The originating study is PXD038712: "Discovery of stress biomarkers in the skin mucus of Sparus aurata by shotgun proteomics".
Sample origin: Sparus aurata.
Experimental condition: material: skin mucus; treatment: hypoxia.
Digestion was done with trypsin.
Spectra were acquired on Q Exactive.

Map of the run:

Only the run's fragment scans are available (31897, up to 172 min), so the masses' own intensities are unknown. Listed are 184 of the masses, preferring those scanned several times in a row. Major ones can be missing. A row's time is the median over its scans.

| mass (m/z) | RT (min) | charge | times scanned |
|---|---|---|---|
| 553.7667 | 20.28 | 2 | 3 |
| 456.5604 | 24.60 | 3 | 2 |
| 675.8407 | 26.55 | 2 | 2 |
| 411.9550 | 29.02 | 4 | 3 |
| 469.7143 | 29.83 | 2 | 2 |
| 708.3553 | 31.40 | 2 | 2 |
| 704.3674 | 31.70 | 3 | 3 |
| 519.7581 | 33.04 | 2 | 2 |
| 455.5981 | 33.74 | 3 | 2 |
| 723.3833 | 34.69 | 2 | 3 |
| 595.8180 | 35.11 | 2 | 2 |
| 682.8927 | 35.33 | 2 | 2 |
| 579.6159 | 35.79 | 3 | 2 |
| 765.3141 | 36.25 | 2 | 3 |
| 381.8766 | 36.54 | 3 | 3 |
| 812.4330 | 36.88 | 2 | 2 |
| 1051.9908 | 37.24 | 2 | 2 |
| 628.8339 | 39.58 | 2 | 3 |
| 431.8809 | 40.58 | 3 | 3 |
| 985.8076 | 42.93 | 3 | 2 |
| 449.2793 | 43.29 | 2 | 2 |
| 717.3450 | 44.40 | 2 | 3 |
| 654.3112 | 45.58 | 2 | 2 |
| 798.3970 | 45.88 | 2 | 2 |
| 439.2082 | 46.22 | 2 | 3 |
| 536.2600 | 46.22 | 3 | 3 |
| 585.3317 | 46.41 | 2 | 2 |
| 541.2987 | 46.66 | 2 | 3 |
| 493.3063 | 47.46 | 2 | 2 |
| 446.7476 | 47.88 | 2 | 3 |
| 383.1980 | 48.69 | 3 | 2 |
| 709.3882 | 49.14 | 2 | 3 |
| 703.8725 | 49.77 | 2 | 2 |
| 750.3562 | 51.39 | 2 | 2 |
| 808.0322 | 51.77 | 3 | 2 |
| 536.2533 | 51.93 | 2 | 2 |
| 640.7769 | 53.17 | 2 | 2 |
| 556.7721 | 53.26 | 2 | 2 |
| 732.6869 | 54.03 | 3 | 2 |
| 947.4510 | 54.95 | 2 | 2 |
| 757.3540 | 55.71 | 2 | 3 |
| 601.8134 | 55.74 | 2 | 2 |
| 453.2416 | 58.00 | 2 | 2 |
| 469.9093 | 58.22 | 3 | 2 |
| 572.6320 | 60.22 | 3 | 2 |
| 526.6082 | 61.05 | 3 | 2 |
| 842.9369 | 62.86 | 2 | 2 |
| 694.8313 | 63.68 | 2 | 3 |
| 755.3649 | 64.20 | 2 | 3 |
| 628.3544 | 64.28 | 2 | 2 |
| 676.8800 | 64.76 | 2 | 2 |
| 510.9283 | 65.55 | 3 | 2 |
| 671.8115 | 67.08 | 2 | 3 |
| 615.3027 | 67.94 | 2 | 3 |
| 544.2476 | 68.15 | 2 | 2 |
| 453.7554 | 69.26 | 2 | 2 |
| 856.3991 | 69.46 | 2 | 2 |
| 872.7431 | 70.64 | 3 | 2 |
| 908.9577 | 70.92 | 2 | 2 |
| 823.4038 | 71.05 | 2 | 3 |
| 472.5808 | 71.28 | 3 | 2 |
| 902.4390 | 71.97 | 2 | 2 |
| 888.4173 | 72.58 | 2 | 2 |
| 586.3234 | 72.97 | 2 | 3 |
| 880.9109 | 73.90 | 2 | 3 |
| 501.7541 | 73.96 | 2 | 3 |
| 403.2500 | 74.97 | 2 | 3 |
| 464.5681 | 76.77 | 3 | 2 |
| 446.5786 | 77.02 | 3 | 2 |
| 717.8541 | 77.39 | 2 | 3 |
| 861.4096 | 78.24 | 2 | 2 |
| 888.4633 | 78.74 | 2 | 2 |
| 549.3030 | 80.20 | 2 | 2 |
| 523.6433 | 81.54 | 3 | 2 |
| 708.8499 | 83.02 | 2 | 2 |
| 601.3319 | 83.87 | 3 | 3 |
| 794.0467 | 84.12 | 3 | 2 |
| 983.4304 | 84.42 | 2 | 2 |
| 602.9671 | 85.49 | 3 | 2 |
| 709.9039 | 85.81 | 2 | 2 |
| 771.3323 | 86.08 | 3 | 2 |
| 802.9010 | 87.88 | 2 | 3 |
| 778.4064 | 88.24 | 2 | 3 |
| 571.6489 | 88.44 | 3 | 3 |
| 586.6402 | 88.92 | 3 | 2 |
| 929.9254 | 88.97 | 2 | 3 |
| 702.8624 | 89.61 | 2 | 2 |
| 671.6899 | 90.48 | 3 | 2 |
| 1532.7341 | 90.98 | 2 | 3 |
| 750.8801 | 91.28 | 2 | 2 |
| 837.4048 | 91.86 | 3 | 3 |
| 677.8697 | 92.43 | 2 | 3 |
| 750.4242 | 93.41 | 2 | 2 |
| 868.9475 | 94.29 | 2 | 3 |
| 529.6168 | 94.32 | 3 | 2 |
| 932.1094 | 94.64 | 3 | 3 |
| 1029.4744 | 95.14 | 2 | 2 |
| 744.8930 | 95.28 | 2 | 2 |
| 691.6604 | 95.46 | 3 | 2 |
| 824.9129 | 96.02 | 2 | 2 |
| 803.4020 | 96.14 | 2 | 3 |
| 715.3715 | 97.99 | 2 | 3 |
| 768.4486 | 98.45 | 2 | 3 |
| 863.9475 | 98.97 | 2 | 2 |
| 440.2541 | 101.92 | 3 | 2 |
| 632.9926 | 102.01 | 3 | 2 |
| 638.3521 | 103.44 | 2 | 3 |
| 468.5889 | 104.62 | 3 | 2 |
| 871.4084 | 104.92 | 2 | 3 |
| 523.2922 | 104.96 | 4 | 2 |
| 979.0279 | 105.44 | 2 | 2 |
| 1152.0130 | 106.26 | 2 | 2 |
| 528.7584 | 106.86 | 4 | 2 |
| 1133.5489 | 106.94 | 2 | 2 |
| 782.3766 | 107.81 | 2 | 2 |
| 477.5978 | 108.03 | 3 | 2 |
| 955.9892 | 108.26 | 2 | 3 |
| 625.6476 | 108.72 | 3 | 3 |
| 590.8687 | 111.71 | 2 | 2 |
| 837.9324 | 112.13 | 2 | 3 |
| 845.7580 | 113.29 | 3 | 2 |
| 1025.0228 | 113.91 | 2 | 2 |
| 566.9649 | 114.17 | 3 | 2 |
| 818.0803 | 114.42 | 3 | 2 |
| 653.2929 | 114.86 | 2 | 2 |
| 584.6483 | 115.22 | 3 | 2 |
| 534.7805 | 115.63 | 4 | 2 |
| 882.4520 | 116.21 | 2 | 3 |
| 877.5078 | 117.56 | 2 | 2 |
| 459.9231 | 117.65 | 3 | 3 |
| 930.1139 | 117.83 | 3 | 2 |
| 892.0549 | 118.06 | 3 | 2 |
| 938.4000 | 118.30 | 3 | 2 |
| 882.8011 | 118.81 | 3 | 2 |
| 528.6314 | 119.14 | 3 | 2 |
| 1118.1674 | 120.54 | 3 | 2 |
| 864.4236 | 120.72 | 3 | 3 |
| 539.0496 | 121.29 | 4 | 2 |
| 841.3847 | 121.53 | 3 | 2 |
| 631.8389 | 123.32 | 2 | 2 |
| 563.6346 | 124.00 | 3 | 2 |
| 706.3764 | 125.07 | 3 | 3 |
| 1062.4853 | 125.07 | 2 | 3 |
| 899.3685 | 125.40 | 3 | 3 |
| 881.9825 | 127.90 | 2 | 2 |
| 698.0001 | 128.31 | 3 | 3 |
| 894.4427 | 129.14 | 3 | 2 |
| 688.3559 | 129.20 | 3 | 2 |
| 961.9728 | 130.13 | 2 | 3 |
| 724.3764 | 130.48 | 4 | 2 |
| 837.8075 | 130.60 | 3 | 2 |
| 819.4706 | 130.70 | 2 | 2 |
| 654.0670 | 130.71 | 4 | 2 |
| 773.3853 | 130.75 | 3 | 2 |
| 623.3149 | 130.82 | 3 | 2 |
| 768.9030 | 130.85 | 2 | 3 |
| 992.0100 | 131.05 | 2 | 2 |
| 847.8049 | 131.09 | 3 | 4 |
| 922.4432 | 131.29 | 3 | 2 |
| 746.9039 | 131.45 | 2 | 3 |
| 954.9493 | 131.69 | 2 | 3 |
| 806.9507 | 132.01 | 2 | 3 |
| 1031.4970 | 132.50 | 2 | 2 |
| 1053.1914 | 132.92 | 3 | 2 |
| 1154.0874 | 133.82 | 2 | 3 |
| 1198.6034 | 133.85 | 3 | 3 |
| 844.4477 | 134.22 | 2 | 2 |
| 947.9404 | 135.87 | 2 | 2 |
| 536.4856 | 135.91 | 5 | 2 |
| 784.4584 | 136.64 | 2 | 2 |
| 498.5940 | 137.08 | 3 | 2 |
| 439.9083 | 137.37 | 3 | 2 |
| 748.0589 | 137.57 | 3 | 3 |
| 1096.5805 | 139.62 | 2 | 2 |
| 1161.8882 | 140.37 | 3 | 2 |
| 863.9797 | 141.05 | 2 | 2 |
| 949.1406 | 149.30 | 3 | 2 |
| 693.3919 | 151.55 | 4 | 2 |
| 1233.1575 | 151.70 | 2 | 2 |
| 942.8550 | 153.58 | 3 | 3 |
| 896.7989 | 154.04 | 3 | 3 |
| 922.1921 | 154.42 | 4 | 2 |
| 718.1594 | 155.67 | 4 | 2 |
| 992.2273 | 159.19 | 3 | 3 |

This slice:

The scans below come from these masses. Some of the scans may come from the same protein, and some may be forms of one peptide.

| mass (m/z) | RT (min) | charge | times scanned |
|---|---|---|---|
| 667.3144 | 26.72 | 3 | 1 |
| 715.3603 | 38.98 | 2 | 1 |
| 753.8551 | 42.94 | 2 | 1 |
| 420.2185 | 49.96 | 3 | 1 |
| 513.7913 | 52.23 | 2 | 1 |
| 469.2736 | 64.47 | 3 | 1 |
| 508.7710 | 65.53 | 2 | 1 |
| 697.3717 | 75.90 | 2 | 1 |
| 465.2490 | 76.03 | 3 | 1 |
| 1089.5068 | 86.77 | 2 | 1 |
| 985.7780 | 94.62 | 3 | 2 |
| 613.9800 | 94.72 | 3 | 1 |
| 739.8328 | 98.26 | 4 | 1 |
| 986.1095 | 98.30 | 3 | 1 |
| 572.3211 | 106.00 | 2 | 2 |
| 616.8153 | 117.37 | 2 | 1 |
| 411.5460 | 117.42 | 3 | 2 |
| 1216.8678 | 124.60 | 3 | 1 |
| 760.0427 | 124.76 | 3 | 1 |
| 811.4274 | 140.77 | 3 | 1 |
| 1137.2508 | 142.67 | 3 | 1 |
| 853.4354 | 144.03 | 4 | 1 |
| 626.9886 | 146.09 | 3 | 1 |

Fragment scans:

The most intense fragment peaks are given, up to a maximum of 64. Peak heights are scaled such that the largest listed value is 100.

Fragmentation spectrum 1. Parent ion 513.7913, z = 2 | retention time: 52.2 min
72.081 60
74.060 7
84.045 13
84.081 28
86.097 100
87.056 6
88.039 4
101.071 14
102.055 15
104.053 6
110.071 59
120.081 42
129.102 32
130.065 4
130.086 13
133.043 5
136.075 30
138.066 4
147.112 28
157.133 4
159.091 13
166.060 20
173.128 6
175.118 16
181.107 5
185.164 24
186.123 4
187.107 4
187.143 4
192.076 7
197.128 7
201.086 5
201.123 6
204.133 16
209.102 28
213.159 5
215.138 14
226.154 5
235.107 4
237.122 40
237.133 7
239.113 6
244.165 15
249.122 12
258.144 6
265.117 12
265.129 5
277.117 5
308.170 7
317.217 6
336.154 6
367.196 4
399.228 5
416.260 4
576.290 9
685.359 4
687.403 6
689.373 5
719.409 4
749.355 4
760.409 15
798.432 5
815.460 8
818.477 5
Peak annotations: 147.112 (y1 +K) | 204.133 (y2 +G) | 317.217 (y3 +I) | 719.409 (y7) | 818.477 (y8 +V) | 209.102 (b2 +AH) | 308.170 (b3 +V) | 129.102 (y1-H2O) | 130.086 (y1-NH3) | 186.123 (y2-H2O) | 187.107 (y2-NH3) | 181.107 (a2) | 72.081 (imm V) | 84.081 (imm K-NH3) | 86.097 (imm L/I) | 104.053 (imm M) | 110.071 (imm H)
Sequences that fit:
* AHVMSALIGK (0.99)
Protein: a variant or close relative of GDP-L-fucose synthase (GFUS, A0A671UWY8)

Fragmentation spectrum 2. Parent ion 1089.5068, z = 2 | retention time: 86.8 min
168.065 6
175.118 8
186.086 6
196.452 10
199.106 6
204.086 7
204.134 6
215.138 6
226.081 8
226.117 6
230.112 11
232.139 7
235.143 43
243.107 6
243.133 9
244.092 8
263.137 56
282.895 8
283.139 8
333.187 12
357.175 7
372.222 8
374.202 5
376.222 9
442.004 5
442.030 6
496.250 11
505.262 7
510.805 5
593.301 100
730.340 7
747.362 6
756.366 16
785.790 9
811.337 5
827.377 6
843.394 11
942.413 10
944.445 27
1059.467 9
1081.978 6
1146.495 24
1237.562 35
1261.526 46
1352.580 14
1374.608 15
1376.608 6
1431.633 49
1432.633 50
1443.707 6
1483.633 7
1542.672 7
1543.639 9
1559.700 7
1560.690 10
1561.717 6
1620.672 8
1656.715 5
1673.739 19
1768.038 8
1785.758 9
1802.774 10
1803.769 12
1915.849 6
Peak annotations: 175.118 (y1 +R) | 232.139 (y2 +G) | 333.187 (y3 +T) | 496.250 (y4 +Y) | 593.301 (y5 +P) | 756.366 (y6 +Y) | 843.394 (y7 +S) | 944.445 (y8 +T) | 1059.467 (y9 +D) | 1146.495 (y10 +S) | 1261.526 (y11 +D) | 1374.608 (y12 +I) | 1431.633 (y13 +G) | 1559.700 (y14 +Q) | 1673.739 (y15 +N) | 1802.774 (y16 +E) | 1915.849 (y17 +I) | 263.137 (b2 +YV) | 376.222 (b3 +I) | 505.262 (b4 +E) | 747.362 (b6 +NQ) | 1542.672 (y14-NH3) | 1656.715 (y15-NH3) | 1785.758 (y16-NH3) | 730.340 (b6-NH3) | 235.143 (a2) | 186.086 (int(QG)) | 215.138 (int(IE-CO)) | 226.081 (int(EN-H2O)) | 243.107 (int(NQ)) | 243.133 (int(IE)) | 244.092 (int(EN)) | 357.175 (int(IEN)) | 1432.633 (y13 13C) | 1560.690 (y14 13C) | 1803.769 (y16 13C)
Sequences that fit:
* YVIENQGIDSDTSYPYTGR (0.99)
Protein: Cathepsin S (CTSS, A0A671VI60)

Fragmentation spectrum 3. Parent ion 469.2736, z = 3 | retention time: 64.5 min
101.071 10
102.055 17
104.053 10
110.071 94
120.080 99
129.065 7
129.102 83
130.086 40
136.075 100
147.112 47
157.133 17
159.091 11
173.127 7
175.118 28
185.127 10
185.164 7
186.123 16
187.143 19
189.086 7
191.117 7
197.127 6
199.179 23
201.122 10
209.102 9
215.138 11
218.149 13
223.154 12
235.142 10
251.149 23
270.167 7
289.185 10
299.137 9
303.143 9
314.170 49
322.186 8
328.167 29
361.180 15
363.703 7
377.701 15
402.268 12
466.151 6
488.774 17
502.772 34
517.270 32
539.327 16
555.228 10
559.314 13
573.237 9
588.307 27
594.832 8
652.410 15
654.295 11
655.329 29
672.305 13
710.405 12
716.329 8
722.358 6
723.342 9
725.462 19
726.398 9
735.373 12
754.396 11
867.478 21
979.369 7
Peak annotations: 147.112 (y1 +K) | 218.149 (y2 +A) | 289.185 (y3 +A) | 402.268 (y4 +L) | 539.327 (y5 +H) | 270.167 (y5(2+)) | 652.410 (y6 +I) | 655.329 (b5) | 328.167 (b5(2+)) | 754.396 (b6 +V) | 377.701 (b6(2+)) | 867.478 (b7 +I) | 502.772 (b8(2+) +H) | 559.314 (b9(2+) +L) | 594.832 (b10(2+) +A) | 129.102 (y1-H2O) | 130.086 (y1-NH3) | 201.122 (y2-NH3) | 303.143 (b2-NH3) | 726.398 (a6) | 157.133 (int(LA-CO)) | 185.127 (int(LA)) | 223.154 (int(IH-CO)) | 251.149 (int(IH)) | 322.186 (int(HLA)) | 110.071 (imm H) | 136.075 (imm Y)
Sequences that fit:
* YRPTHVIHLAAK (0.99)
Protein: GDP-L-fucose synthase (GFUS, A0A671UWY8)

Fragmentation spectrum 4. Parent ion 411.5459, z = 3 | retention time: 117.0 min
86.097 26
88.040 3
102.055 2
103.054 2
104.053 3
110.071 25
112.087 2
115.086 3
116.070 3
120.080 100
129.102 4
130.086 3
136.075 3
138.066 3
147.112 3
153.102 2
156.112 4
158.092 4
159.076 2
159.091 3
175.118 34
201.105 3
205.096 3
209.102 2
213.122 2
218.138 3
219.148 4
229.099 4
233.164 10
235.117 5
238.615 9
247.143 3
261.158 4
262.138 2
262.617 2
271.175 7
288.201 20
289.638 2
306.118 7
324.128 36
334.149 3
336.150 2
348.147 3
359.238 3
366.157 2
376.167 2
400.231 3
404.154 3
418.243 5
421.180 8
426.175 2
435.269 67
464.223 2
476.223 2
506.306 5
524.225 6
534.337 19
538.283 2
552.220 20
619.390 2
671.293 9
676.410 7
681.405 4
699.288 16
Peak annotations: 175.118 (y1 +R) | 288.201 (y2 +L) | 435.269 (y3 +F) | 218.138 (y3(2+)) | 534.337 (y4 +V) | 681.405 (y5 +F) | 324.128 (b3 +DAH) | 421.180 (b4 +P) | 552.220 (b5 +M) | 699.288 (b6 +F) | 158.092 (y1-NH3) | 271.175 (y2-NH3) | 418.243 (y3-NH3) | 306.118 (b3-H2O) | 88.040 (a1) | 159.076 (a2) | 524.225 (a5) | 671.293 (a6) | 201.105 (int(PM-CO)) | 209.102 (int(AH)) | 219.148 (int(FV-CO)) | 229.099 (int(PM)) | 233.164 (int(FL-CO)) | 235.117 (int(HP)) | 247.143 (int(FV)) | 261.158 (int(FL)) | 366.157 (int(HPM)) | 376.167 (int(PMF)) | 86.097 (imm L/I) | 104.053 (imm M) | 110.071 (imm H) | 112.087 (imm R-NH3) | 120.080 (imm F)
Sequences that fit:
* DAHPMFVFLR (0.99)
Protein: Glutathione peroxidase 1-like (GPX1, A0ACD6B6X8)

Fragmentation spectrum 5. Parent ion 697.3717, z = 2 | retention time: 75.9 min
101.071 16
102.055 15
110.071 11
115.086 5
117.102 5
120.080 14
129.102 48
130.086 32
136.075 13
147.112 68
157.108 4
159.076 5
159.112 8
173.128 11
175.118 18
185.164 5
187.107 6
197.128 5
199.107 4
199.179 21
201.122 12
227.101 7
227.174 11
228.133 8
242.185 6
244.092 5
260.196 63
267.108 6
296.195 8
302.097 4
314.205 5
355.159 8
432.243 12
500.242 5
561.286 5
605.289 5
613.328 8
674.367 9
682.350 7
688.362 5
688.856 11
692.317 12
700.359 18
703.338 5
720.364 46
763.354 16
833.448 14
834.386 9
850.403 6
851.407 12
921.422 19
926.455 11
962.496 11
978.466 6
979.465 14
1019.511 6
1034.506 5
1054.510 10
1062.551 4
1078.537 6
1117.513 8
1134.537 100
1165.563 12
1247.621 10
Peak annotations: 147.112 (y1 +K) | 260.196 (y2 +I) | 432.243 (y4 +GD) | 561.286 (y5 +E) | 674.367 (y6 +I) | 720.364 (b6) | 833.448 (b7 +I) | 962.496 (b8 +E) | 1019.511 (b9 +G) | 1134.537 (b10 +D) | 1247.621 (b11 +I) | 129.102 (y1-H2O) | 130.086 (y1-NH3) | 242.185 (y2-H2O) | 703.338 (b6-NH3) | 1117.513 (b10-NH3) | 688.362 (p-H2O(2+)) | 688.856 (p-NH3(2+)) | 302.097 (int(EGD)) | 102.055 (imm E) | 120.080 (imm F)
Sequences that fit:
* RFLTSDIEGDIK (0.99)
Protein: Glutathione peroxidase 1-like (GPX1, A0ACD6B6X8)

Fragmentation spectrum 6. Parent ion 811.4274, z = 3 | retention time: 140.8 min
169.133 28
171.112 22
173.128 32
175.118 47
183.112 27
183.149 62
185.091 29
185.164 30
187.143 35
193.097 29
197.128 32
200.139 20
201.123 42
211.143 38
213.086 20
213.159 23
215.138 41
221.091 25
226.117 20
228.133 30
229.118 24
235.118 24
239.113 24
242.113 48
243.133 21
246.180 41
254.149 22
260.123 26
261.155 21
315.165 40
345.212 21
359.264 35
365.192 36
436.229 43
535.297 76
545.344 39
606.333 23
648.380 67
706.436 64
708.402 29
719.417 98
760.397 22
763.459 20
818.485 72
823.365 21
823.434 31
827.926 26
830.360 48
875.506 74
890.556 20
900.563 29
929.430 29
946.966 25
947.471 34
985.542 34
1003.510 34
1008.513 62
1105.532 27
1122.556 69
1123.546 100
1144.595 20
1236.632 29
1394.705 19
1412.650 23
Peak annotations: 246.180 (y2 +VK) | 359.264 (y3 +L) | 545.344 (y4 +W) | 708.402 (y5 +Y) | 823.434 (y6 +D) | 1008.513 (y8 +GQ) | 1123.546 (y9 +N(+0.98)) | 1236.632 (y10 +L) | 228.133 (b2 +IN) | 365.192 (b3 +H) | 436.229 (b4 +A) | 535.297 (b5 +V) | 648.380 (b6 +L) | 719.417 (b7 +A) | 818.485 (b8 +V) | 875.506 (b9 +G) | 1105.532 (y9-H2O) | 200.139 (a2) | 171.112 (int(AV)) | 185.164 (int(VL-CO)) | 187.143 (int(TL-CO)) | 193.097 (int(GY-CO)) | 197.128 (int(TL-H2O)) | 201.123 (int(LN(+0.98)-CO)) | 213.159 (int(VL)) | 215.138 (int(TL)) | 221.091 (int(GY)) | 229.118 (int(LN(+0.98)))
Sequences that fit:
* INHAVLAVGYGTLN(+0.98)GQDYWLVK (0.90)
Protein: Cathepsin S (CTSS, A0A671VI60)

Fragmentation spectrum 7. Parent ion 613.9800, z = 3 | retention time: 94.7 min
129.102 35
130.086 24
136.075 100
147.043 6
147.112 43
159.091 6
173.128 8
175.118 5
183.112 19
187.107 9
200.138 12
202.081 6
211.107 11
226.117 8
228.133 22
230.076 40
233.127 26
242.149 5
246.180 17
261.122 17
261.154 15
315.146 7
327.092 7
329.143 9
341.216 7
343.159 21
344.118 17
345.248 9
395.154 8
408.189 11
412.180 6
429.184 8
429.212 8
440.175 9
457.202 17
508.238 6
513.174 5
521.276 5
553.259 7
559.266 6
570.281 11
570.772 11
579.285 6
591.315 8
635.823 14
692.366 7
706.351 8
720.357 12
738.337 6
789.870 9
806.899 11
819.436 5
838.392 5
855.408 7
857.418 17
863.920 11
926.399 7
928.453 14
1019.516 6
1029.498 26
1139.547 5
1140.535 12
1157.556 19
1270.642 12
Peak annotations: 147.112 (y1 +K) | 246.180 (y2 +V) | 345.248 (y3 +V) | 173.128 (y3(2+)) | 591.315 (y5 +MD) | 720.357 (y6 +E) | 857.418 (y7 +H) | 429.212 (y7(2+)) | 928.453 (y8 +A) | 1029.498 (y9 +T) | 1157.556 (y10 +Q) | 579.285 (y10(2+)) | 1270.642 (y11 +L) | 635.823 (y11(2+)) | 692.366 (y12(2+) +L) | 806.899 (y14(2+) +DN) | 863.920 (y15(2+) +N) | 228.133 (b2 +IN) | 343.159 (b3 +D) | 457.202 (b4 +N) | 570.281 (b5 +L) | 129.102 (y1-H2O) | 130.086 (y1-NH3) | 1139.547 (y10-H2O) | 1140.535 (y10-NH3) | 570.772 (y10-NH3(2+)) | 855.408 (y15-NH3(2+)) | 211.107 (b2-NH3) | 440.175 (b4-NH3) | 553.259 (b5-NH3) | 200.138 (a2) | 202.081 (int(ND-CO)) | 230.076 (int(ND)) | 242.149 (int(LQ)) | 341.216 (int(NLL)) | 344.118 (int(NDN)) | 513.174 (int(HEMD))
Sequences that fit:
* INDNLLQTAHEMDVVK (0.99)
Protein: GDP-L-fucose synthase (GFUS, A0A671UWY8)
Likely co-fragmented peptide: YPYVC(+57.02)HAELNAIM(+15.99)NK, charge 3, m/z 613.62; its peaks: 261.122 (b2) | 261.154 (y2) | 408.189 (y3) | 521.276 (y4) | 706.351 (y6) | 819.436 (y7) | 1019.516 (y9)

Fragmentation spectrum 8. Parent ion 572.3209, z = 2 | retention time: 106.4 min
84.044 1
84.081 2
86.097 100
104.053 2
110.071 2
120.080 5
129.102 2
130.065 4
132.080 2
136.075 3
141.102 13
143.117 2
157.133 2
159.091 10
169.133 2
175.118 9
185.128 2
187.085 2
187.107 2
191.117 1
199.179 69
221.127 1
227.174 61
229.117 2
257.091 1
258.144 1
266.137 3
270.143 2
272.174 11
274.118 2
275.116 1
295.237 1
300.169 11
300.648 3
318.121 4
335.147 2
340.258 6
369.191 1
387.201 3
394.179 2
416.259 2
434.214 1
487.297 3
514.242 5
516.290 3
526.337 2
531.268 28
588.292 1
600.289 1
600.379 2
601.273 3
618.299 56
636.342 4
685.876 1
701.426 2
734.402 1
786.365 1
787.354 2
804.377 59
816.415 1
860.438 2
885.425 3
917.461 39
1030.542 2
Peak annotations: 175.118 (y1 +R) | 335.147 (y2 +C(+57.02)) | 434.214 (y3 +V) | 531.268 (y4 +P) | 266.137 (y4(2+)) | 618.299 (y5 +S) | 804.377 (y6 +W) | 917.461 (y7 +I) | 1030.542 (y8 +I) | 227.174 (b2 +LI) | 340.258 (b3 +I) | 526.337 (b4 +W) | 318.121 (y2-NH3) | 514.242 (y4-NH3) | 600.289 (y5-H2O) | 601.273 (y5-NH3) | 300.648 (y5-H2O(2+)) | 786.365 (y6-H2O) | 787.354 (y6-NH3) | 394.179 (y6-NH3(2+)) | 199.179 (a2) | 272.174 (int(IW-CO)) | 274.118 (int(WS)) | 300.169 (int(IW)) | 369.191 (int(IWS-H2O)) | 387.201 (int(IWS)) | 86.097 (imm L/I) | 159.091 (imm W)
Sequences that fit:
* LIIWSPVC(+57.02)R (0.99)
Protein: Glutathione peroxidase 1-like (GPX1, A0ACD6B6X8)
Likely co-fragmented peptide: LREEIEDMTLALQR, charge 3, m/z 572.97; its peaks: 416.259 (y3) | 487.297 (y4) | 600.379 (y5) | 701.426 (y6) | 885.425 (b7)

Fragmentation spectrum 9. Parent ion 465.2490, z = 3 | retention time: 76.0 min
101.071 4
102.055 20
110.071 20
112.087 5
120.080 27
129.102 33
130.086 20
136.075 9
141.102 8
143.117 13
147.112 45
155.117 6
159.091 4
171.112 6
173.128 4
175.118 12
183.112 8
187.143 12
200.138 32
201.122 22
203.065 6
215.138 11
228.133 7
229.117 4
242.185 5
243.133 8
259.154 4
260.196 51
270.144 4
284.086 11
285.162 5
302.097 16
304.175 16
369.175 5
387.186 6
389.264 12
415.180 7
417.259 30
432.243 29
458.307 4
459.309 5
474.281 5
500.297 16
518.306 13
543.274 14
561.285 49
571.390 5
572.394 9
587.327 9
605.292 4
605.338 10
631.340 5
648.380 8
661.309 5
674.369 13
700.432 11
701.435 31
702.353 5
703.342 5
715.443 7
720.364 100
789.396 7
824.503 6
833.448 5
Same neutral mass as scan 5, at another charge and at about the same time. Recurring here: scan 5's b6, b7, y1, y2, y4, y5 and y6.
Peak annotations: 147.112 (y1 +K) | 260.196 (y2 +I) | 432.243 (y4 +GD) | 561.285 (y5 +E) | 674.369 (y6 +I) | 789.396 (y7 +D) | 304.175 (b2 +RF) | 417.259 (b3 +L) | 518.306 (b4 +T) | 605.338 (b5 +S) | 720.364 (b6 +D) | 833.448 (b7 +I) | 129.102 (y1-H2O) | 130.086 (y1-NH3) | 242.185 (y2-H2O) | 543.274 (y5-H2O) | 500.297 (b4-H2O) | 587.327 (b5-H2O) | 702.353 (b6-H2O) | 703.342 (b6-NH3) | 389.264 (a3) | 187.143 (int(LT-CO)) | 201.122 (int(DI-CO)) | 203.065 (int(SD)) | 215.138 (int(LT)) | 229.117 (int(DI)) | 243.133 (int(IE)) | 284.086 (int(EGD-H2O)) | 302.097 (int(EGD)) | 415.180 (int(DIEG)) | 102.055 (imm E) | 112.087 (imm R-NH3) | 120.080 (imm F)
Sequences that fit:
* RFLTSDIEGDIK (0.99)
Protein: Glutathione peroxidase 1-like (GPX1, A0ACD6B6X8)

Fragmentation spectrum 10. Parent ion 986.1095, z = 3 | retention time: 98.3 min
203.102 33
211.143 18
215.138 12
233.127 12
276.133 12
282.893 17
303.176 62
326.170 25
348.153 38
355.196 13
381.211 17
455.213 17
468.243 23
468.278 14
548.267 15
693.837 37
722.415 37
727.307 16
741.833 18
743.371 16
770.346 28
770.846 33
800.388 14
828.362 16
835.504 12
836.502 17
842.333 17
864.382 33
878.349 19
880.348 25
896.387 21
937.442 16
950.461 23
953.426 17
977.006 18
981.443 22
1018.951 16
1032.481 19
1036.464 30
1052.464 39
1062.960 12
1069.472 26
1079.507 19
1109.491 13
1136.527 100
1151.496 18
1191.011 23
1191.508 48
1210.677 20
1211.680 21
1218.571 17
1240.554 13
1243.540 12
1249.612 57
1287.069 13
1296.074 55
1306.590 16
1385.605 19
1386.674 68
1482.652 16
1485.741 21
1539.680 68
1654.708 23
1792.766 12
Peak annotations: 381.211 (y3 +YAK) | 468.243 (y4 +S) | 1036.464 (y9) | 1151.496 (y10 +D) | 1385.605 (y12 +PH) | 1482.652 (y13 +P) | 741.833 (y13(2+)) | 1539.680 (y14 +G) | 770.346 (y14(2+)) | 1654.708 (y15 +N(+0.98)) | 896.387 (y16(2+) +H) | 1191.011 (y21(2+)) | 1296.074 (y23(2+) +PI) | 864.382 (y23(3+)) | 203.102 (b2 +TT) | 1052.464 (b9) | 1287.069 (y23-H2O(2+)) | 348.153 (b3-H2O) | 326.170 (int(PID)) | 455.213 (int(PIDE)) | 770.846 (y14(2+) 13C) | 1191.508 (y21(2+) 13C)
Sequences that fit:
* TTYPIDETMIHN(+0.98)GPPHDSNFGYSYAK (0.99)
Protein: GDP-L-fucose synthase (GFUS, A0A671UWY8)

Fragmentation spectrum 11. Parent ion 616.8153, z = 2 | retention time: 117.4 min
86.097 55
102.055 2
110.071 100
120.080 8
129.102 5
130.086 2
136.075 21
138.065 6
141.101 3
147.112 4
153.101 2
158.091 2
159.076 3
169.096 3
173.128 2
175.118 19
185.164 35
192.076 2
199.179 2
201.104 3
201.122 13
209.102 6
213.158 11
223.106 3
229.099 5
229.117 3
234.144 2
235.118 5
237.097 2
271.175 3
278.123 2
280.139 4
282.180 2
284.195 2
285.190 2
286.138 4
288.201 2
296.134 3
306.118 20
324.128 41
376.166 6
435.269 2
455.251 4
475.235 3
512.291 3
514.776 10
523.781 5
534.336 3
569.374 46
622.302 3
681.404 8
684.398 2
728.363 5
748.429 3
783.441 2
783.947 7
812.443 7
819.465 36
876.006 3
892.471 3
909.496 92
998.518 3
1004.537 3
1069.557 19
The same neutral mass as scan 4, in a different charge state and at about the same time. The peaks in common include that scan's b3, y1, y2, y3, y4 and y5.
Peak annotations: 175.118 (y1 +R) | 288.201 (y2 +L) | 435.269 (y3 +F) | 534.336 (y4 +V) | 681.404 (y5 +F) | 812.443 (y6 +M) | 909.496 (y7 +P) | 455.251 (y7(2+)) | 523.781 (y8(2+) +H) | 324.128 (b3 +DAH) | 158.091 (y1-NH3) | 271.175 (y2-NH3) | 892.471 (y7-NH3) | 306.118 (b3-H2O) | 159.076 (a2) | 296.134 (a3) | 201.104 (int(PM-CO)) | 209.102 (int(AH)) | 229.099 (int(PM)) | 235.118 (int(HP)) | 376.166 (int(PMF)) | 475.235 (int(PMFV)) | 622.302 (int(PMFVF)) | 86.097 (imm L/I) | 110.071 (imm H) | 120.080 (imm F)
Sequences that fit:
* DAHPMFVFLR (0.99)
Protein: Glutathione peroxidase 1-like (GPX1, A0ACD6B6X8)

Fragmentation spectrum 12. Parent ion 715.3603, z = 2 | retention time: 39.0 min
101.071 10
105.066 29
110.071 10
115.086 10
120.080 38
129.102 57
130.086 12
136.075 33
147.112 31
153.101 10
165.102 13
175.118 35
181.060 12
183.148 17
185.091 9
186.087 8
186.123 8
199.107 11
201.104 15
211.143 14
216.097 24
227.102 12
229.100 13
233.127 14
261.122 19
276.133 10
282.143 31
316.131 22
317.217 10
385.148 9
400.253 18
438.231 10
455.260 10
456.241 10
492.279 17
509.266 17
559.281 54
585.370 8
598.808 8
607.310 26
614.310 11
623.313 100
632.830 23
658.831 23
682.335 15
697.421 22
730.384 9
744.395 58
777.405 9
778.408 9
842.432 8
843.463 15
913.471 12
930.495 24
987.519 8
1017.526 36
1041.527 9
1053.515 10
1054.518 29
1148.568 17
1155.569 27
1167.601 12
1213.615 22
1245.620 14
Peak annotations: 175.118 (y1 +R) | 559.281 (y5) | 744.395 (y7 +GK) | 843.463 (y8 +V) | 930.495 (y9 +S) | 1017.526 (y10 +S) | 509.266 (y10(2+)) | 1148.568 (y11 +M) | 1245.620 (y12 +P) | 623.313 (y12(2+)) | 658.831 (y13(2+) +A) | 185.091 (b2 +(+42.01)-AA) | 282.143 (b3 +P) | 913.471 (y9-NH3) | 614.310 (y12-H2O(2+)) | 316.131 (int(PMS))
Sequences that fit:
* (+42.01)-AAPMSSVGKPSAER (0.99)
Protein: Elongator complex protein 4 (ELP4, A0A671VTU1)

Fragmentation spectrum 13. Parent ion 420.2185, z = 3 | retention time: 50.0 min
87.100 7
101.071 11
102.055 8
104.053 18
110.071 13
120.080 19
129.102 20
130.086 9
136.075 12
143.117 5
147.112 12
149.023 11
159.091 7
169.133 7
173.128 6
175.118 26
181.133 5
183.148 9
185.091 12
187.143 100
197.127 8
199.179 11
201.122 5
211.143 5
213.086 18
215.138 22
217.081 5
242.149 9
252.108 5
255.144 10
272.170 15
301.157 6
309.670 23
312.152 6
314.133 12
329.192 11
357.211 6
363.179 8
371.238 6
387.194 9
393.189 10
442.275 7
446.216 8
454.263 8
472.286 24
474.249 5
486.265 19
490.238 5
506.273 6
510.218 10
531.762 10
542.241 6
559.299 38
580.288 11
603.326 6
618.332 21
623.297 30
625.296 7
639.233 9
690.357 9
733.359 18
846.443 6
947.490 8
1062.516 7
Peak annotations: 147.112 (y1 +K) | 618.332 (y4 +WRE) | 309.670 (y4(2+)) | 733.359 (y5 +D) | 846.443 (y6 +I) | 947.490 (y7 +T) | 474.249 (y7(2+)) | 1062.516 (y8 +D) | 531.762 (y8(2+)) | 580.288 (y9(2+) +P) | 387.194 (y9(3+)) | 197.127 (b2 +VP) | 312.152 (b3 +D) | 129.102 (y1-H2O) | 130.086 (y1-NH3) | 301.157 (y4-NH3(2+)) | 623.297 (b6-H2O) | 169.133 (a2) | 314.133 (int(PDT)) | 542.241 (int(PDTID)) | 102.055 (imm E) | 159.091 (imm W)
Sequences that fit:
* VPDTIDWREK (0.99)
Protein: Cathepsin S (CTSS, A0A671VI60)

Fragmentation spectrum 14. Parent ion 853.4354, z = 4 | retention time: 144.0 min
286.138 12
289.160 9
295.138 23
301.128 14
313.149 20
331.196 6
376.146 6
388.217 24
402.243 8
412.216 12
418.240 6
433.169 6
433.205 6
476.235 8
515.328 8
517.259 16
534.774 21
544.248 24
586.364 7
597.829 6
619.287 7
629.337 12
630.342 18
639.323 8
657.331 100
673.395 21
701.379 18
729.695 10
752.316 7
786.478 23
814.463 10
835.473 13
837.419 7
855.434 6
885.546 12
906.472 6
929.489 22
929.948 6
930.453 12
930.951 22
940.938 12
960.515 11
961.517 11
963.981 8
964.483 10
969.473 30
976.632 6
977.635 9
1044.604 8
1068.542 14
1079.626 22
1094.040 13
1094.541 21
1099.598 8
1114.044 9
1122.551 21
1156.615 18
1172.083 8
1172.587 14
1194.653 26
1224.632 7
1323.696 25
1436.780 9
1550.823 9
Peak annotations: 289.160 (y2 +NR) | 402.243 (y3 +I) | 515.328 (y4 +L) | 586.364 (y5 +A) | 673.395 (y6 +S) | 786.478 (y7 +L) | 885.546 (y8 +V) | 1079.626 (y10 +GH) | 1194.653 (y11 +N(+0.98)) | 597.829 (y11(2+)) | 1323.696 (y12 +E) | 1436.780 (y13 +I) | 1550.823 (y14 +N) | 906.472 (y16(2+) +NF) | 963.981 (y17(2+) +D) | 1094.040 (y19(2+) +PY) | 729.695 (y19(3+)) | 1122.551 (y20(2+) +G) | 1172.083 (y21(2+) +V) | 301.128 (b2 +HY) | 544.248 (b5 +TAA) | 657.331 (b6 +I) | 855.434 (b8 +PT) | 969.473 (b9 +N) | 1068.542 (b10 +V) | 534.774 (b10(2+)) | 1224.632 (b12 +VG) | 930.951 (b17(2+)) | 1114.044 (y20-NH3(2+)) | 639.323 (b6-H2O) | 837.419 (b8-H2O) | 476.235 (b9-H2O(2+)) | 629.337 (a6) | 295.138 (int(PTN-H2O)) | 313.149 (int(PTN)) | 376.146 (int(PYD)) | 412.216 (int(PTNV)) | 433.169 (int(GPYD)) | 964.483 (y17(2+) 13C) | 1094.541 (y19(2+) 13C) | 1172.587 (y21(2+) 13C)
Sequences that fit:
* HYTAAIPTNVVGPYDNFNIEN(+0.98)GHVLSALINR (0.99)
Protein: GDP-L-fucose synthase (GFUS, A0A671UWY8)

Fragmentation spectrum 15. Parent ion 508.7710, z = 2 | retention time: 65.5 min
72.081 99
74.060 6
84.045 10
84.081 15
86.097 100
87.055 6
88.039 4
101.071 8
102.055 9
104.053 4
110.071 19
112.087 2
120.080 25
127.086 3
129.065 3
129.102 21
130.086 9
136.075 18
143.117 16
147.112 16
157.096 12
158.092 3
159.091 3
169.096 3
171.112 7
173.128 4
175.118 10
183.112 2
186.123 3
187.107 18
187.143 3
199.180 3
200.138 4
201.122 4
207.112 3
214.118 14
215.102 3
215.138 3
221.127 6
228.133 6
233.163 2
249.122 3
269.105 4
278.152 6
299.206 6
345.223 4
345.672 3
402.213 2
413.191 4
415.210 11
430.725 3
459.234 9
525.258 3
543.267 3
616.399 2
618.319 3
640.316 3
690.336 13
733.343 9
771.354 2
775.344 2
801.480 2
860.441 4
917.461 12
Peak annotations: 147.112 (y1 +K) | 278.152 (y2 +M) | 415.210 (y3 +H) | 543.267 (y4 +Q) | 690.336 (y5 +F) | 345.672 (y5(2+)) | 402.213 (y6(2+) +L) | 860.441 (y7 +G) | 430.725 (y7(2+)) | 917.461 (y8 +G) | 459.234 (y8(2+)) | 157.096 (b2 +VG) | 214.118 (b3 +G) | 130.086 (y1-NH3) | 525.258 (y4-H2O) | 129.102 (a2) | 186.123 (a3) | 143.117 (int(GL-CO)) | 171.112 (int(GL)) | 228.133 (int(GGL)) | 269.105 (int(HM)) | 413.191 (int(FQH)) | 72.081 (imm V) | 84.045 (imm Q-NH3) | 84.081 (imm K-NH3) | 86.097 (imm L/I) | 101.071 (imm Q) | 104.053 (imm M) | 110.071 (imm H) | 120.080 (imm F)
Sequences that fit:
* VGGLFQHMK (0.99)
Protein: GDP-L-fucose synthase (GFUS, A0A671UWY8)

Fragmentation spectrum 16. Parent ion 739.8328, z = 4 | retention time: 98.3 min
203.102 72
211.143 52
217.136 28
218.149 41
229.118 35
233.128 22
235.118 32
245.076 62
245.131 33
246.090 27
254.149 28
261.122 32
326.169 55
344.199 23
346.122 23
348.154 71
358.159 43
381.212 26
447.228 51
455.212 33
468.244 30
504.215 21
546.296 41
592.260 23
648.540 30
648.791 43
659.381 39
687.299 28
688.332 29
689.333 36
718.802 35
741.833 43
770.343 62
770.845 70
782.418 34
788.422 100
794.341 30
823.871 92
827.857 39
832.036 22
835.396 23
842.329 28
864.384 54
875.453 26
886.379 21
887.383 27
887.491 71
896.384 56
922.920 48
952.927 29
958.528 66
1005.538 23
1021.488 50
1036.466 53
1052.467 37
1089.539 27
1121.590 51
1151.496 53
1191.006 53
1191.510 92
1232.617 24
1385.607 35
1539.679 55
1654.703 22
Same neutral mass as scan 10, in a different charge state and at about the same time. Recurring here: scan 10's y12, y13(2+), y14, y14(2+), y15, y16(2+), y21(2+) and y23(3+).
Peak annotations: 218.149 (y2 +AK) | 381.212 (y3 +Y) | 468.244 (y4 +S) | 688.332 (y6 +GY) | 835.396 (y7 +F) | 1036.466 (y9 +SN) | 1151.496 (y10 +D) | 1385.607 (y12 +PH) | 741.833 (y13(2+) +P) | 1539.679 (y14 +G) | 770.343 (y14(2+)) | 1654.703 (y15 +N(+0.98)) | 827.857 (y15(2+)) | 896.384 (y16(2+) +H) | 952.927 (y17(2+) +I) | 1191.006 (y21(2+)) | 794.341 (y21(3+)) | 832.036 (y22(3+) +I) | 864.384 (y23(3+) +P) | 648.540 (y23(4+)) | 203.102 (b2 +TT) | 887.383 (y16-H2O(2+)) | 348.154 (b3-H2O) | 326.169 (int(PID)) | 346.122 (int(DET)) | 358.159 (int(IDE)) | 455.212 (int(PIDE)) | 687.299 (int(PIDETM)) | 648.791 (y23(4+) 13C) | 770.845 (y14(2+) 13C) | 1191.510 (y21(2+) 13C)
Sequences that fit:
* TTYPIDETMIHN(+0.98)GPPHDSNFGYSYAK (0.99)
Protein: GDP-L-fucose synthase (GFUS, A0A671UWY8)

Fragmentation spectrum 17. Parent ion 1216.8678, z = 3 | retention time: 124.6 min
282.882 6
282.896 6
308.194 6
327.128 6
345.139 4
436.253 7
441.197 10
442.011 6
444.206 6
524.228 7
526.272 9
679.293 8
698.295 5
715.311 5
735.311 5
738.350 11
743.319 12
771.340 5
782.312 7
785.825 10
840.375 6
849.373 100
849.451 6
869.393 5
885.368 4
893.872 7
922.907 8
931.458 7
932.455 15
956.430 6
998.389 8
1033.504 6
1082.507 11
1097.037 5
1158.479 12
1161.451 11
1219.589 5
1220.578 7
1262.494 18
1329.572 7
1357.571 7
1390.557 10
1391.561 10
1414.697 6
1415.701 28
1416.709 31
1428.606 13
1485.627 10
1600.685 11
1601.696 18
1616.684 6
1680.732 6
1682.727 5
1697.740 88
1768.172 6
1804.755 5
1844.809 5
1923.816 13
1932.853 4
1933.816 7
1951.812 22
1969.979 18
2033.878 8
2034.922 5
Peak annotations: 524.228 (y4) | 782.312 (y6 +EE) | 998.389 (y8 +SE) | 1161.451 (y9 +Y) | 1262.494 (y10 +T) | 1390.557 (y11 +Q) | 1600.685 (y13 +PL) | 1697.740 (y14 +P) | 849.373 (y14(2+)) | 1844.809 (y15 +F) | 922.907 (y15(2+)) | 526.272 (b5) | 738.350 (b7 +PD) | 869.393 (b8 +M) | 956.430 (b9 +S) | 1158.479 (b11 +SD) | 1357.571 (b13 +QA) | 679.293 (b13(2+)) | 1428.606 (b14 +A) | 1485.627 (b15 +G) | 743.319 (b15(2+)) | 1616.684 (b16 +M) | 1804.755 (b18 +TS) | 1951.812 (b19 +F) | 1680.732 (y14-NH3) | 840.375 (y14-H2O(2+)) | 893.872 (b18-H2O(2+)) | 1933.816 (b19-H2O) | 1329.572 (a13) | 1923.816 (a19) | 308.194 (int(PPL)) | 436.253 (int(PPLQ)) | 1391.561 (y11 13C) | 1601.696 (y13 13C)
Sequences that fit:
* SNRPAPDMSSDQAAGMTSFPPLQTYSEEESMMR (0.99)
Protein: Short/branched chain specific acyl-CoA dehydrogenase, mitochondrial (ACADSB, A0A671Y0M4)

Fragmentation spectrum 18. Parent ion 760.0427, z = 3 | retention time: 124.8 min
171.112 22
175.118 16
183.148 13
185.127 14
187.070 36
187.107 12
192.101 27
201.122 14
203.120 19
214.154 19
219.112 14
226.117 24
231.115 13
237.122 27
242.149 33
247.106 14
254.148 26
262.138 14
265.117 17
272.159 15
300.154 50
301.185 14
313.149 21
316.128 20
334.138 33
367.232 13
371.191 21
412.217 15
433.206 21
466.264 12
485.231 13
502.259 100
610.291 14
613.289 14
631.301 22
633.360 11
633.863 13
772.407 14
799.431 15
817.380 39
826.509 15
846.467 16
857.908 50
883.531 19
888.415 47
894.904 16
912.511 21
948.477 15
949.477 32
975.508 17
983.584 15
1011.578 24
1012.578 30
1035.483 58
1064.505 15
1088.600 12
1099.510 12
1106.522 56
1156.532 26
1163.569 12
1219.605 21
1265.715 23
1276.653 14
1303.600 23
Peak annotations: 262.138 (y2 +DK) | 433.206 (y7(2+)) | 1099.510 (y9 +PH) | 1156.532 (y10 +G) | 1303.600 (y11 +F) | 857.908 (y15(2+)) | 265.117 (b2 +YT) | 975.508 (b9) | 1276.653 (b12 +FGP) | 247.106 (b2-H2O) | 334.138 (b3-H2O) | 237.122 (a2)
Sequences that fit:
* YTSVIPTNVFGPHDNFNIDK (0.90)
Protein: a variant or close relative of GDP-L-fucose synthase (GFUS, A0A671UWY8)

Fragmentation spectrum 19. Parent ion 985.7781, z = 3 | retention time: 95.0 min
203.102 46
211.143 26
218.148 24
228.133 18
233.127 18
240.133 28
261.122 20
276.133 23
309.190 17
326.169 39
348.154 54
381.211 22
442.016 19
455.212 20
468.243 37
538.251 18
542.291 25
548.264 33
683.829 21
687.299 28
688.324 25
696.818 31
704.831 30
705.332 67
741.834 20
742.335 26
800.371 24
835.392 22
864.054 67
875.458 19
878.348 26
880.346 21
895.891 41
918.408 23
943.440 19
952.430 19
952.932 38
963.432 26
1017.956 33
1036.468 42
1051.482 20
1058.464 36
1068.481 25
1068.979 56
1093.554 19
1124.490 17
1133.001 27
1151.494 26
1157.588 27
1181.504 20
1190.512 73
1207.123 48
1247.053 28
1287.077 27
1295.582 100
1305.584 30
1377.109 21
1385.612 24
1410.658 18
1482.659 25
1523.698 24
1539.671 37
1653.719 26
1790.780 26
Compared with scan 16, this peptide measures about 0.99 Da lighter. Shared peaks include scan 16's y4, y6, y7, y9, y10, y12, y13(2+) and y14. Moved by the same mass, divided by the ion's charge: that scan's y15 to 1653.719, y16(2+) to 895.891, y17(2+) to 952.430, y21(2+) to 1190.512, y23(3+) to 864.054.
Peak annotations: 218.148 (y2 +AK) | 381.211 (y3 +Y) | 468.243 (y4 +S) | 688.324 (y6 +GY) | 835.392 (y7 +F) | 1036.468 (y9 +SN) | 1151.494 (y10 +D) | 1385.612 (y12 +PH) | 1482.659 (y13 +P) | 741.834 (y13(2+)) | 1539.671 (y14 +G) | 1653.719 (y15 +N) | 1790.780 (y16 +H) | 895.891 (y16(2+)) | 952.430 (y17(2+) +I) | 1017.956 (y18(2+) +M) | 1068.481 (y19(2+) +T) | 1133.001 (y20(2+) +E) | 1190.512 (y21(2+) +D) | 1247.053 (y22(2+) +I) | 1295.582 (y23(2+) +P) | 864.054 (y23(3+)) | 1377.109 (y24(2+) +Y) | 918.408 (y24(3+)) | 203.102 (b2 +TT) | 1124.490 (y20-NH3(2+)) | 1181.504 (y21-H2O(2+)) | 1287.077 (y23-NH3(2+)) | 348.154 (b3-H2O) | 211.143 (int(PI)) | 233.127 (int(YP-CO)) | 261.122 (int(YP)) | 326.169 (int(PID)) | 455.212 (int(PIDE)) | 687.299 (int(PIDETM)) | 742.335 (y13(2+) 13C) | 952.932 (y17(2+) 13C) | 1068.979 (y19(2+) 13C)
Sequences that fit:
* TTYPIDETMIHNGPPHDSNFGYSYAK (0.99)
Protein: GDP-L-fucose synthase (GFUS, A0A671UWY8)

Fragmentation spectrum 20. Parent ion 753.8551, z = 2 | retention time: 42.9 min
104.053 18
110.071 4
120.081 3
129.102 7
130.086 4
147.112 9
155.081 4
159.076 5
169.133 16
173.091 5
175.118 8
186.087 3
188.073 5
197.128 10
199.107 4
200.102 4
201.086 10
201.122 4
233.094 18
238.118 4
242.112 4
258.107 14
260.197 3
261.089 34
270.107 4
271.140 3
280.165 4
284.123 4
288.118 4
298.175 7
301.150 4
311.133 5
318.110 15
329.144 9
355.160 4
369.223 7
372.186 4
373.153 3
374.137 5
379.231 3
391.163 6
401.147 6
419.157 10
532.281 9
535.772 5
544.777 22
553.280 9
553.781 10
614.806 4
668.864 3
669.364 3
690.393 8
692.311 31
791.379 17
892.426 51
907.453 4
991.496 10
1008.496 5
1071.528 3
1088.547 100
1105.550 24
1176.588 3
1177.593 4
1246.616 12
Peak annotations: 175.118 (y1 +R) | 532.281 (y6) | 692.311 (y7 +C(+57.02)) | 791.379 (y8 +V) | 892.426 (y9 +T) | 991.496 (y10 +V) | 1088.547 (y11 +P) | 544.777 (y11(2+)) | 1246.616 (y13 +GT) | 261.089 (b2 +ME) | 318.110 (b3 +G) | 419.157 (b4 +T) | 1071.528 (y11-NH3) | 535.772 (y11-H2O(2+)) | 614.806 (y13-H2O(2+)) | 401.147 (b4-H2O) | 233.094 (a2) | 391.163 (a4) | 159.076 (int(GT)) | 169.133 (int(PV-CO)) | 197.128 (int(PV)) | 199.107 (int(TP)) | 200.102 (int(GAA)) | 201.122 (int(VT)) | 270.107 (int(EGT-H2O)) | 280.165 (int(TPV-H2O)) | 288.118 (int(EGT)) | 298.175 (int(TPV)) | 301.150 (int(TGAA)) | 104.053 (imm M)
Sequences that fit:
* MEGTPVTVC(+57.02)GTGAAR (0.99)
Protein: a variant or close relative of GDP-L-fucose synthase (GFUS, A0A671UWY8)

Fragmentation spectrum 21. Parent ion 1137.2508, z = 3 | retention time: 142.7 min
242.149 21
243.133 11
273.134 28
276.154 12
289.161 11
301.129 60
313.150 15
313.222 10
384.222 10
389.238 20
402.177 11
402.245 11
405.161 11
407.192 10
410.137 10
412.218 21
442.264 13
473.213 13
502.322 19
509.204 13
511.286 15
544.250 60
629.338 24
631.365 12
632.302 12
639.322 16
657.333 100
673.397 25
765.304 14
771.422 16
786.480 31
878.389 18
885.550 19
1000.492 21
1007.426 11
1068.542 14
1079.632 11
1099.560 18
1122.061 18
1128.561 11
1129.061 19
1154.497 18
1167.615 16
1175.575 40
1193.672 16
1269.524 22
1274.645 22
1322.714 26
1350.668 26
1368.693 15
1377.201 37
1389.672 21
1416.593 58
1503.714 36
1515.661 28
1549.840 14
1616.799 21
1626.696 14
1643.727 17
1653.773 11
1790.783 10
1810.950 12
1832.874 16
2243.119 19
Relative to scan 14, the neutral mass is about 0.98 Da lighter. Recurring here: scan 14's b6, b10, y2, y3, y6, y7, y8 and y10. Shifted by that mass, divided by the ion's charge: that scan's y11 to 1193.672, y12 to 1322.714, y14 to 1549.840, y20(2+) to 1122.061.
Peak annotations: 289.161 (y2 +NR) | 402.245 (y3 +I) | 673.397 (y6 +SAL) | 786.480 (y7 +L) | 885.550 (y8 +V) | 1079.632 (y10 +GH) | 1193.672 (y11 +N) | 1322.714 (y12 +E) | 1549.840 (y14 +NI) | 1810.950 (y16 +NF) | 2243.119 (y20) | 1122.061 (y20(2+)) | 1377.201 (y25(2+)) | 301.129 (b2 +HY) | 402.177 (b3 +T) | 473.213 (b4 +A) | 544.250 (b5 +A) | 657.333 (b6 +I) | 1068.542 (b10) | 1167.615 (b11 +V) | 1368.693 (y25-NH3(2+)) | 639.322 (b6-H2O) | 273.134 (a2) | 629.338 (a6) | 243.133 (int(IE)) | 313.150 (int(PTN)) | 407.192 (int(YTAA)) | 412.218 (int(PTNV)) | 511.286 (int(PTNVV))
Sequences that fit:
* HYTAAIPTNVVGPYDNFNIENGHVLSALINR (0.99)
Protein: GDP-L-fucose synthase (GFUS, A0A671UWY8)

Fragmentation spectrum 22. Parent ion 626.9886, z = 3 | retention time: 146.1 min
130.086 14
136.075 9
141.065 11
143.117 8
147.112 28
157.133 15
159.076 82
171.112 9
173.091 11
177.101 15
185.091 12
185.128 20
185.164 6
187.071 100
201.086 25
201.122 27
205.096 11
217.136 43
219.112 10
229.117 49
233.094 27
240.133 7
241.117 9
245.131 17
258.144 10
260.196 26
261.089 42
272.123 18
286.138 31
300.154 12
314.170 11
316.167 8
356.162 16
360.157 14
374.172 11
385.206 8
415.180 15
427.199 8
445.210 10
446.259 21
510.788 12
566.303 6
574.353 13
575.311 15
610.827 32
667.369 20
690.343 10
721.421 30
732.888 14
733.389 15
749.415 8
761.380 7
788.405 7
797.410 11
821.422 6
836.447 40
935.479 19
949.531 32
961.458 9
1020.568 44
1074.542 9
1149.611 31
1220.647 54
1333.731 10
Peak annotations: 147.112 (y1 +K) | 260.196 (y2 +I) | 446.259 (y4 +GE) | 574.353 (y5 +K) | 721.421 (y6 +F) | 836.447 (y7 +D) | 949.531 (y8 +L) | 1020.568 (y9 +A) | 510.788 (y9(2+)) | 1149.611 (y10 +E) | 575.311 (y10(2+)) | 1220.647 (y11 +A) | 610.827 (y11(2+)) | 1333.731 (y12 +I) | 667.369 (y12(2+)) | 732.888 (y13(2+) +M) | 797.410 (y14(2+) +E) | 187.071 (b2 +DA) | 286.138 (b3 +V) | 415.180 (b4 +E) | 130.086 (y1-NH3) | 566.303 (y10-H2O(2+)) | 788.405 (y14-H2O(2+)) | 159.076 (a2) | 258.144 (a3) | 143.117 (int(AV-CO)) | 157.133 (int(IA-CO)) | 171.112 (int(AV)) | 173.091 (int(AE-CO)) | 185.128 (int(IA)) | 201.086 (int(AE)) | 201.122 (int(VE-CO)) | 217.136 (int(MI-CO)) | 229.117 (int(VE)) | 233.094 (int(EM-CO)) | 245.131 (int(MI)) | 261.089 (int(EM)) | 272.123 (int(AEA)) | 300.154 (int(AVE)) | 314.170 (int(IAE)) | 316.167 (int(MIA)) | 356.162 (int(EMI-H2O)) | 360.157 (int(VEM)) | 374.172 (int(EMI)) | 385.206 (int(IAEA)) | 445.210 (int(EMIA)) | 733.389 (y13(2+) 13C)
Sequences that fit:
* DAVEMIAEALDFKGEIK (0.99)
Protein: GDP-L-fucose synthase (GFUS, A0A671UWY8)

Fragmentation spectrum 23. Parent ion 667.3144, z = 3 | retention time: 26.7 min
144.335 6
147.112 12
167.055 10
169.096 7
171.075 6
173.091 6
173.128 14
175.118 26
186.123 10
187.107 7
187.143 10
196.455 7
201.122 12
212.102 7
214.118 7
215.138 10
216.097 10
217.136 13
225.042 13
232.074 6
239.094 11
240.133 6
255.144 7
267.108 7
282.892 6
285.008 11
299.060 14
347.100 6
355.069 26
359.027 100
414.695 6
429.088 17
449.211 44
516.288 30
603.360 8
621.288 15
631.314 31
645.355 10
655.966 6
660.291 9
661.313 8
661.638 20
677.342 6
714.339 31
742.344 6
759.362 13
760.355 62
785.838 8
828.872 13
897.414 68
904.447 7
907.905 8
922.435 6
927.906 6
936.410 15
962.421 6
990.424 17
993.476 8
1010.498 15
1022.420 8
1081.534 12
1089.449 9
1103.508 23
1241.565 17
Peak annotations: 175.118 (y1 +R) | 516.288 (y5) | 631.314 (y6 +D) | 760.355 (y7 +E) | 897.414 (y8 +H) | 449.211 (y8(2+)) | 1010.498 (y9 +I) | 1081.534 (y10 +A) | 1241.565 (y11 +C(+57.02)) | 621.288 (y11(2+)) | 828.872 (y15(2+)) | 907.905 (y17(2+) +SA) | 936.410 (y18(2+) +G) | 186.123 (b2 +KG) | 660.291 (b7) | 759.362 (b8 +V) | 990.424 (b10 +C(+57.02)A) | 1103.508 (b11 +I) | 993.476 (y9-NH3) | 927.906 (y18-NH3(2+)) | 169.096 (b2-NH3) | 255.144 (b3-H2O) | 661.313 (p-H2O(3+)) | 661.638 (p-NH3(3+)) | 214.118 (int(NV)) | 216.097 (int(GSA)) | 232.074 (int(C(+57.02)A)) | 267.108 (int(HE))
Sequences that fit:
* KGSASDNVC(+57.02)AIHEDAAQAR (0.99)
Protein: Cystatin-C-like (LOC115596309, A0A671YRD3)

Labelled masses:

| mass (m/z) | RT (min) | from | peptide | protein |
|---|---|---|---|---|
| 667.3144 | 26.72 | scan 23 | KGSASDNVC(+57.02)AIHEDAAQAR | Cystatin-C-like (A0A671YRD3) |
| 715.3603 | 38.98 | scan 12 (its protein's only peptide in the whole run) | (+42.01)-AAPMSSVGKPSAER | ELP4 (rests on one peptide) |
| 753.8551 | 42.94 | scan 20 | MEGTPVTVC(+57.02)GTGAAR | a variant or close relative of GFUS |
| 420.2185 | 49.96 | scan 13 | VPDTIDWREK | CTSS |
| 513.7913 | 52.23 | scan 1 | AHVMSALIGK | a variant or close relative of GFUS |
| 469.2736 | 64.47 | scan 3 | YRPTHVIHLAAK | GFUS |
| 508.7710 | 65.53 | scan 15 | VGGLFQHMK | GFUS |
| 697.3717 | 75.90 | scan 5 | RFLTSDIEGDIK | GPX1 |
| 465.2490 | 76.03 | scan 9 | RFLTSDIEGDIK | GPX1 |
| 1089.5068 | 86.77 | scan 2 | YVIENQGIDSDTSYPYTGR | CTSS |
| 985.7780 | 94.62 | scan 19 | TTYPIDETMIHNGPPHDSNFGYSYAK | GFUS |
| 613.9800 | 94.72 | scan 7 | INDNLLQTAHEMDVVK | GFUS |
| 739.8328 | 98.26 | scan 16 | TTYPIDETMIHN(+0.98)GPPHDSNFGYSYAK | GFUS |
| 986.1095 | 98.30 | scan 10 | TTYPIDETMIHN(+0.98)GPPHDSNFGYSYAK | GFUS |
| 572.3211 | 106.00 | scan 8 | LIIWSPVC(+57.02)R | GPX1 |
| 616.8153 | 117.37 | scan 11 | DAHPMFVFLR | GPX1 |
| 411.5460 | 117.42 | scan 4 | DAHPMFVFLR | GPX1 |
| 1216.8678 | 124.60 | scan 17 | SNRPAPDMSSDQAAGMTSFPPLQTYSEEESMMR | ACADSB |
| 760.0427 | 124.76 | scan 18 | YTSVIPTNVFGPHDNFNIDK | a variant or close relative of GFUS |
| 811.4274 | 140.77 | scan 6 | INHAVLAVGYGTLN(+0.98)GQDYWLVK | CTSS |
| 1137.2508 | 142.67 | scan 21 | HYTAAIPTNVVGPYDNFNIENGHVLSALINR | GFUS |
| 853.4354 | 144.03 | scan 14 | HYTAAIPTNVVGPYDNFNIEN(+0.98)GHVLSALINR | GFUS |
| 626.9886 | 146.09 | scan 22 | DAVEMIAEALDFKGEIK | GFUS |

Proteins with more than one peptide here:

- Scans 1, 3, 7, 10, 14, 15, 16, 18, 19, 20, 21 and 22: 9 peptides of GDP-L-fucose synthase (GFUS, A0A671UWY8) or of its close relatives.
- Scans 2, 6 and 13: 3 peptides of Cathepsin S (CTSS, A0A671VI60). These scans cover residues 134-143, 211-229 and 297-318 of its 352 residues.
- Scans 4, 5, 8, 9 and 11: 3 peptides of Glutathione peroxidase 1-like (GPX1, A0ACD6B6X8). These scans cover residues 108-117, 136-144 and 169-180 of its 187 residues.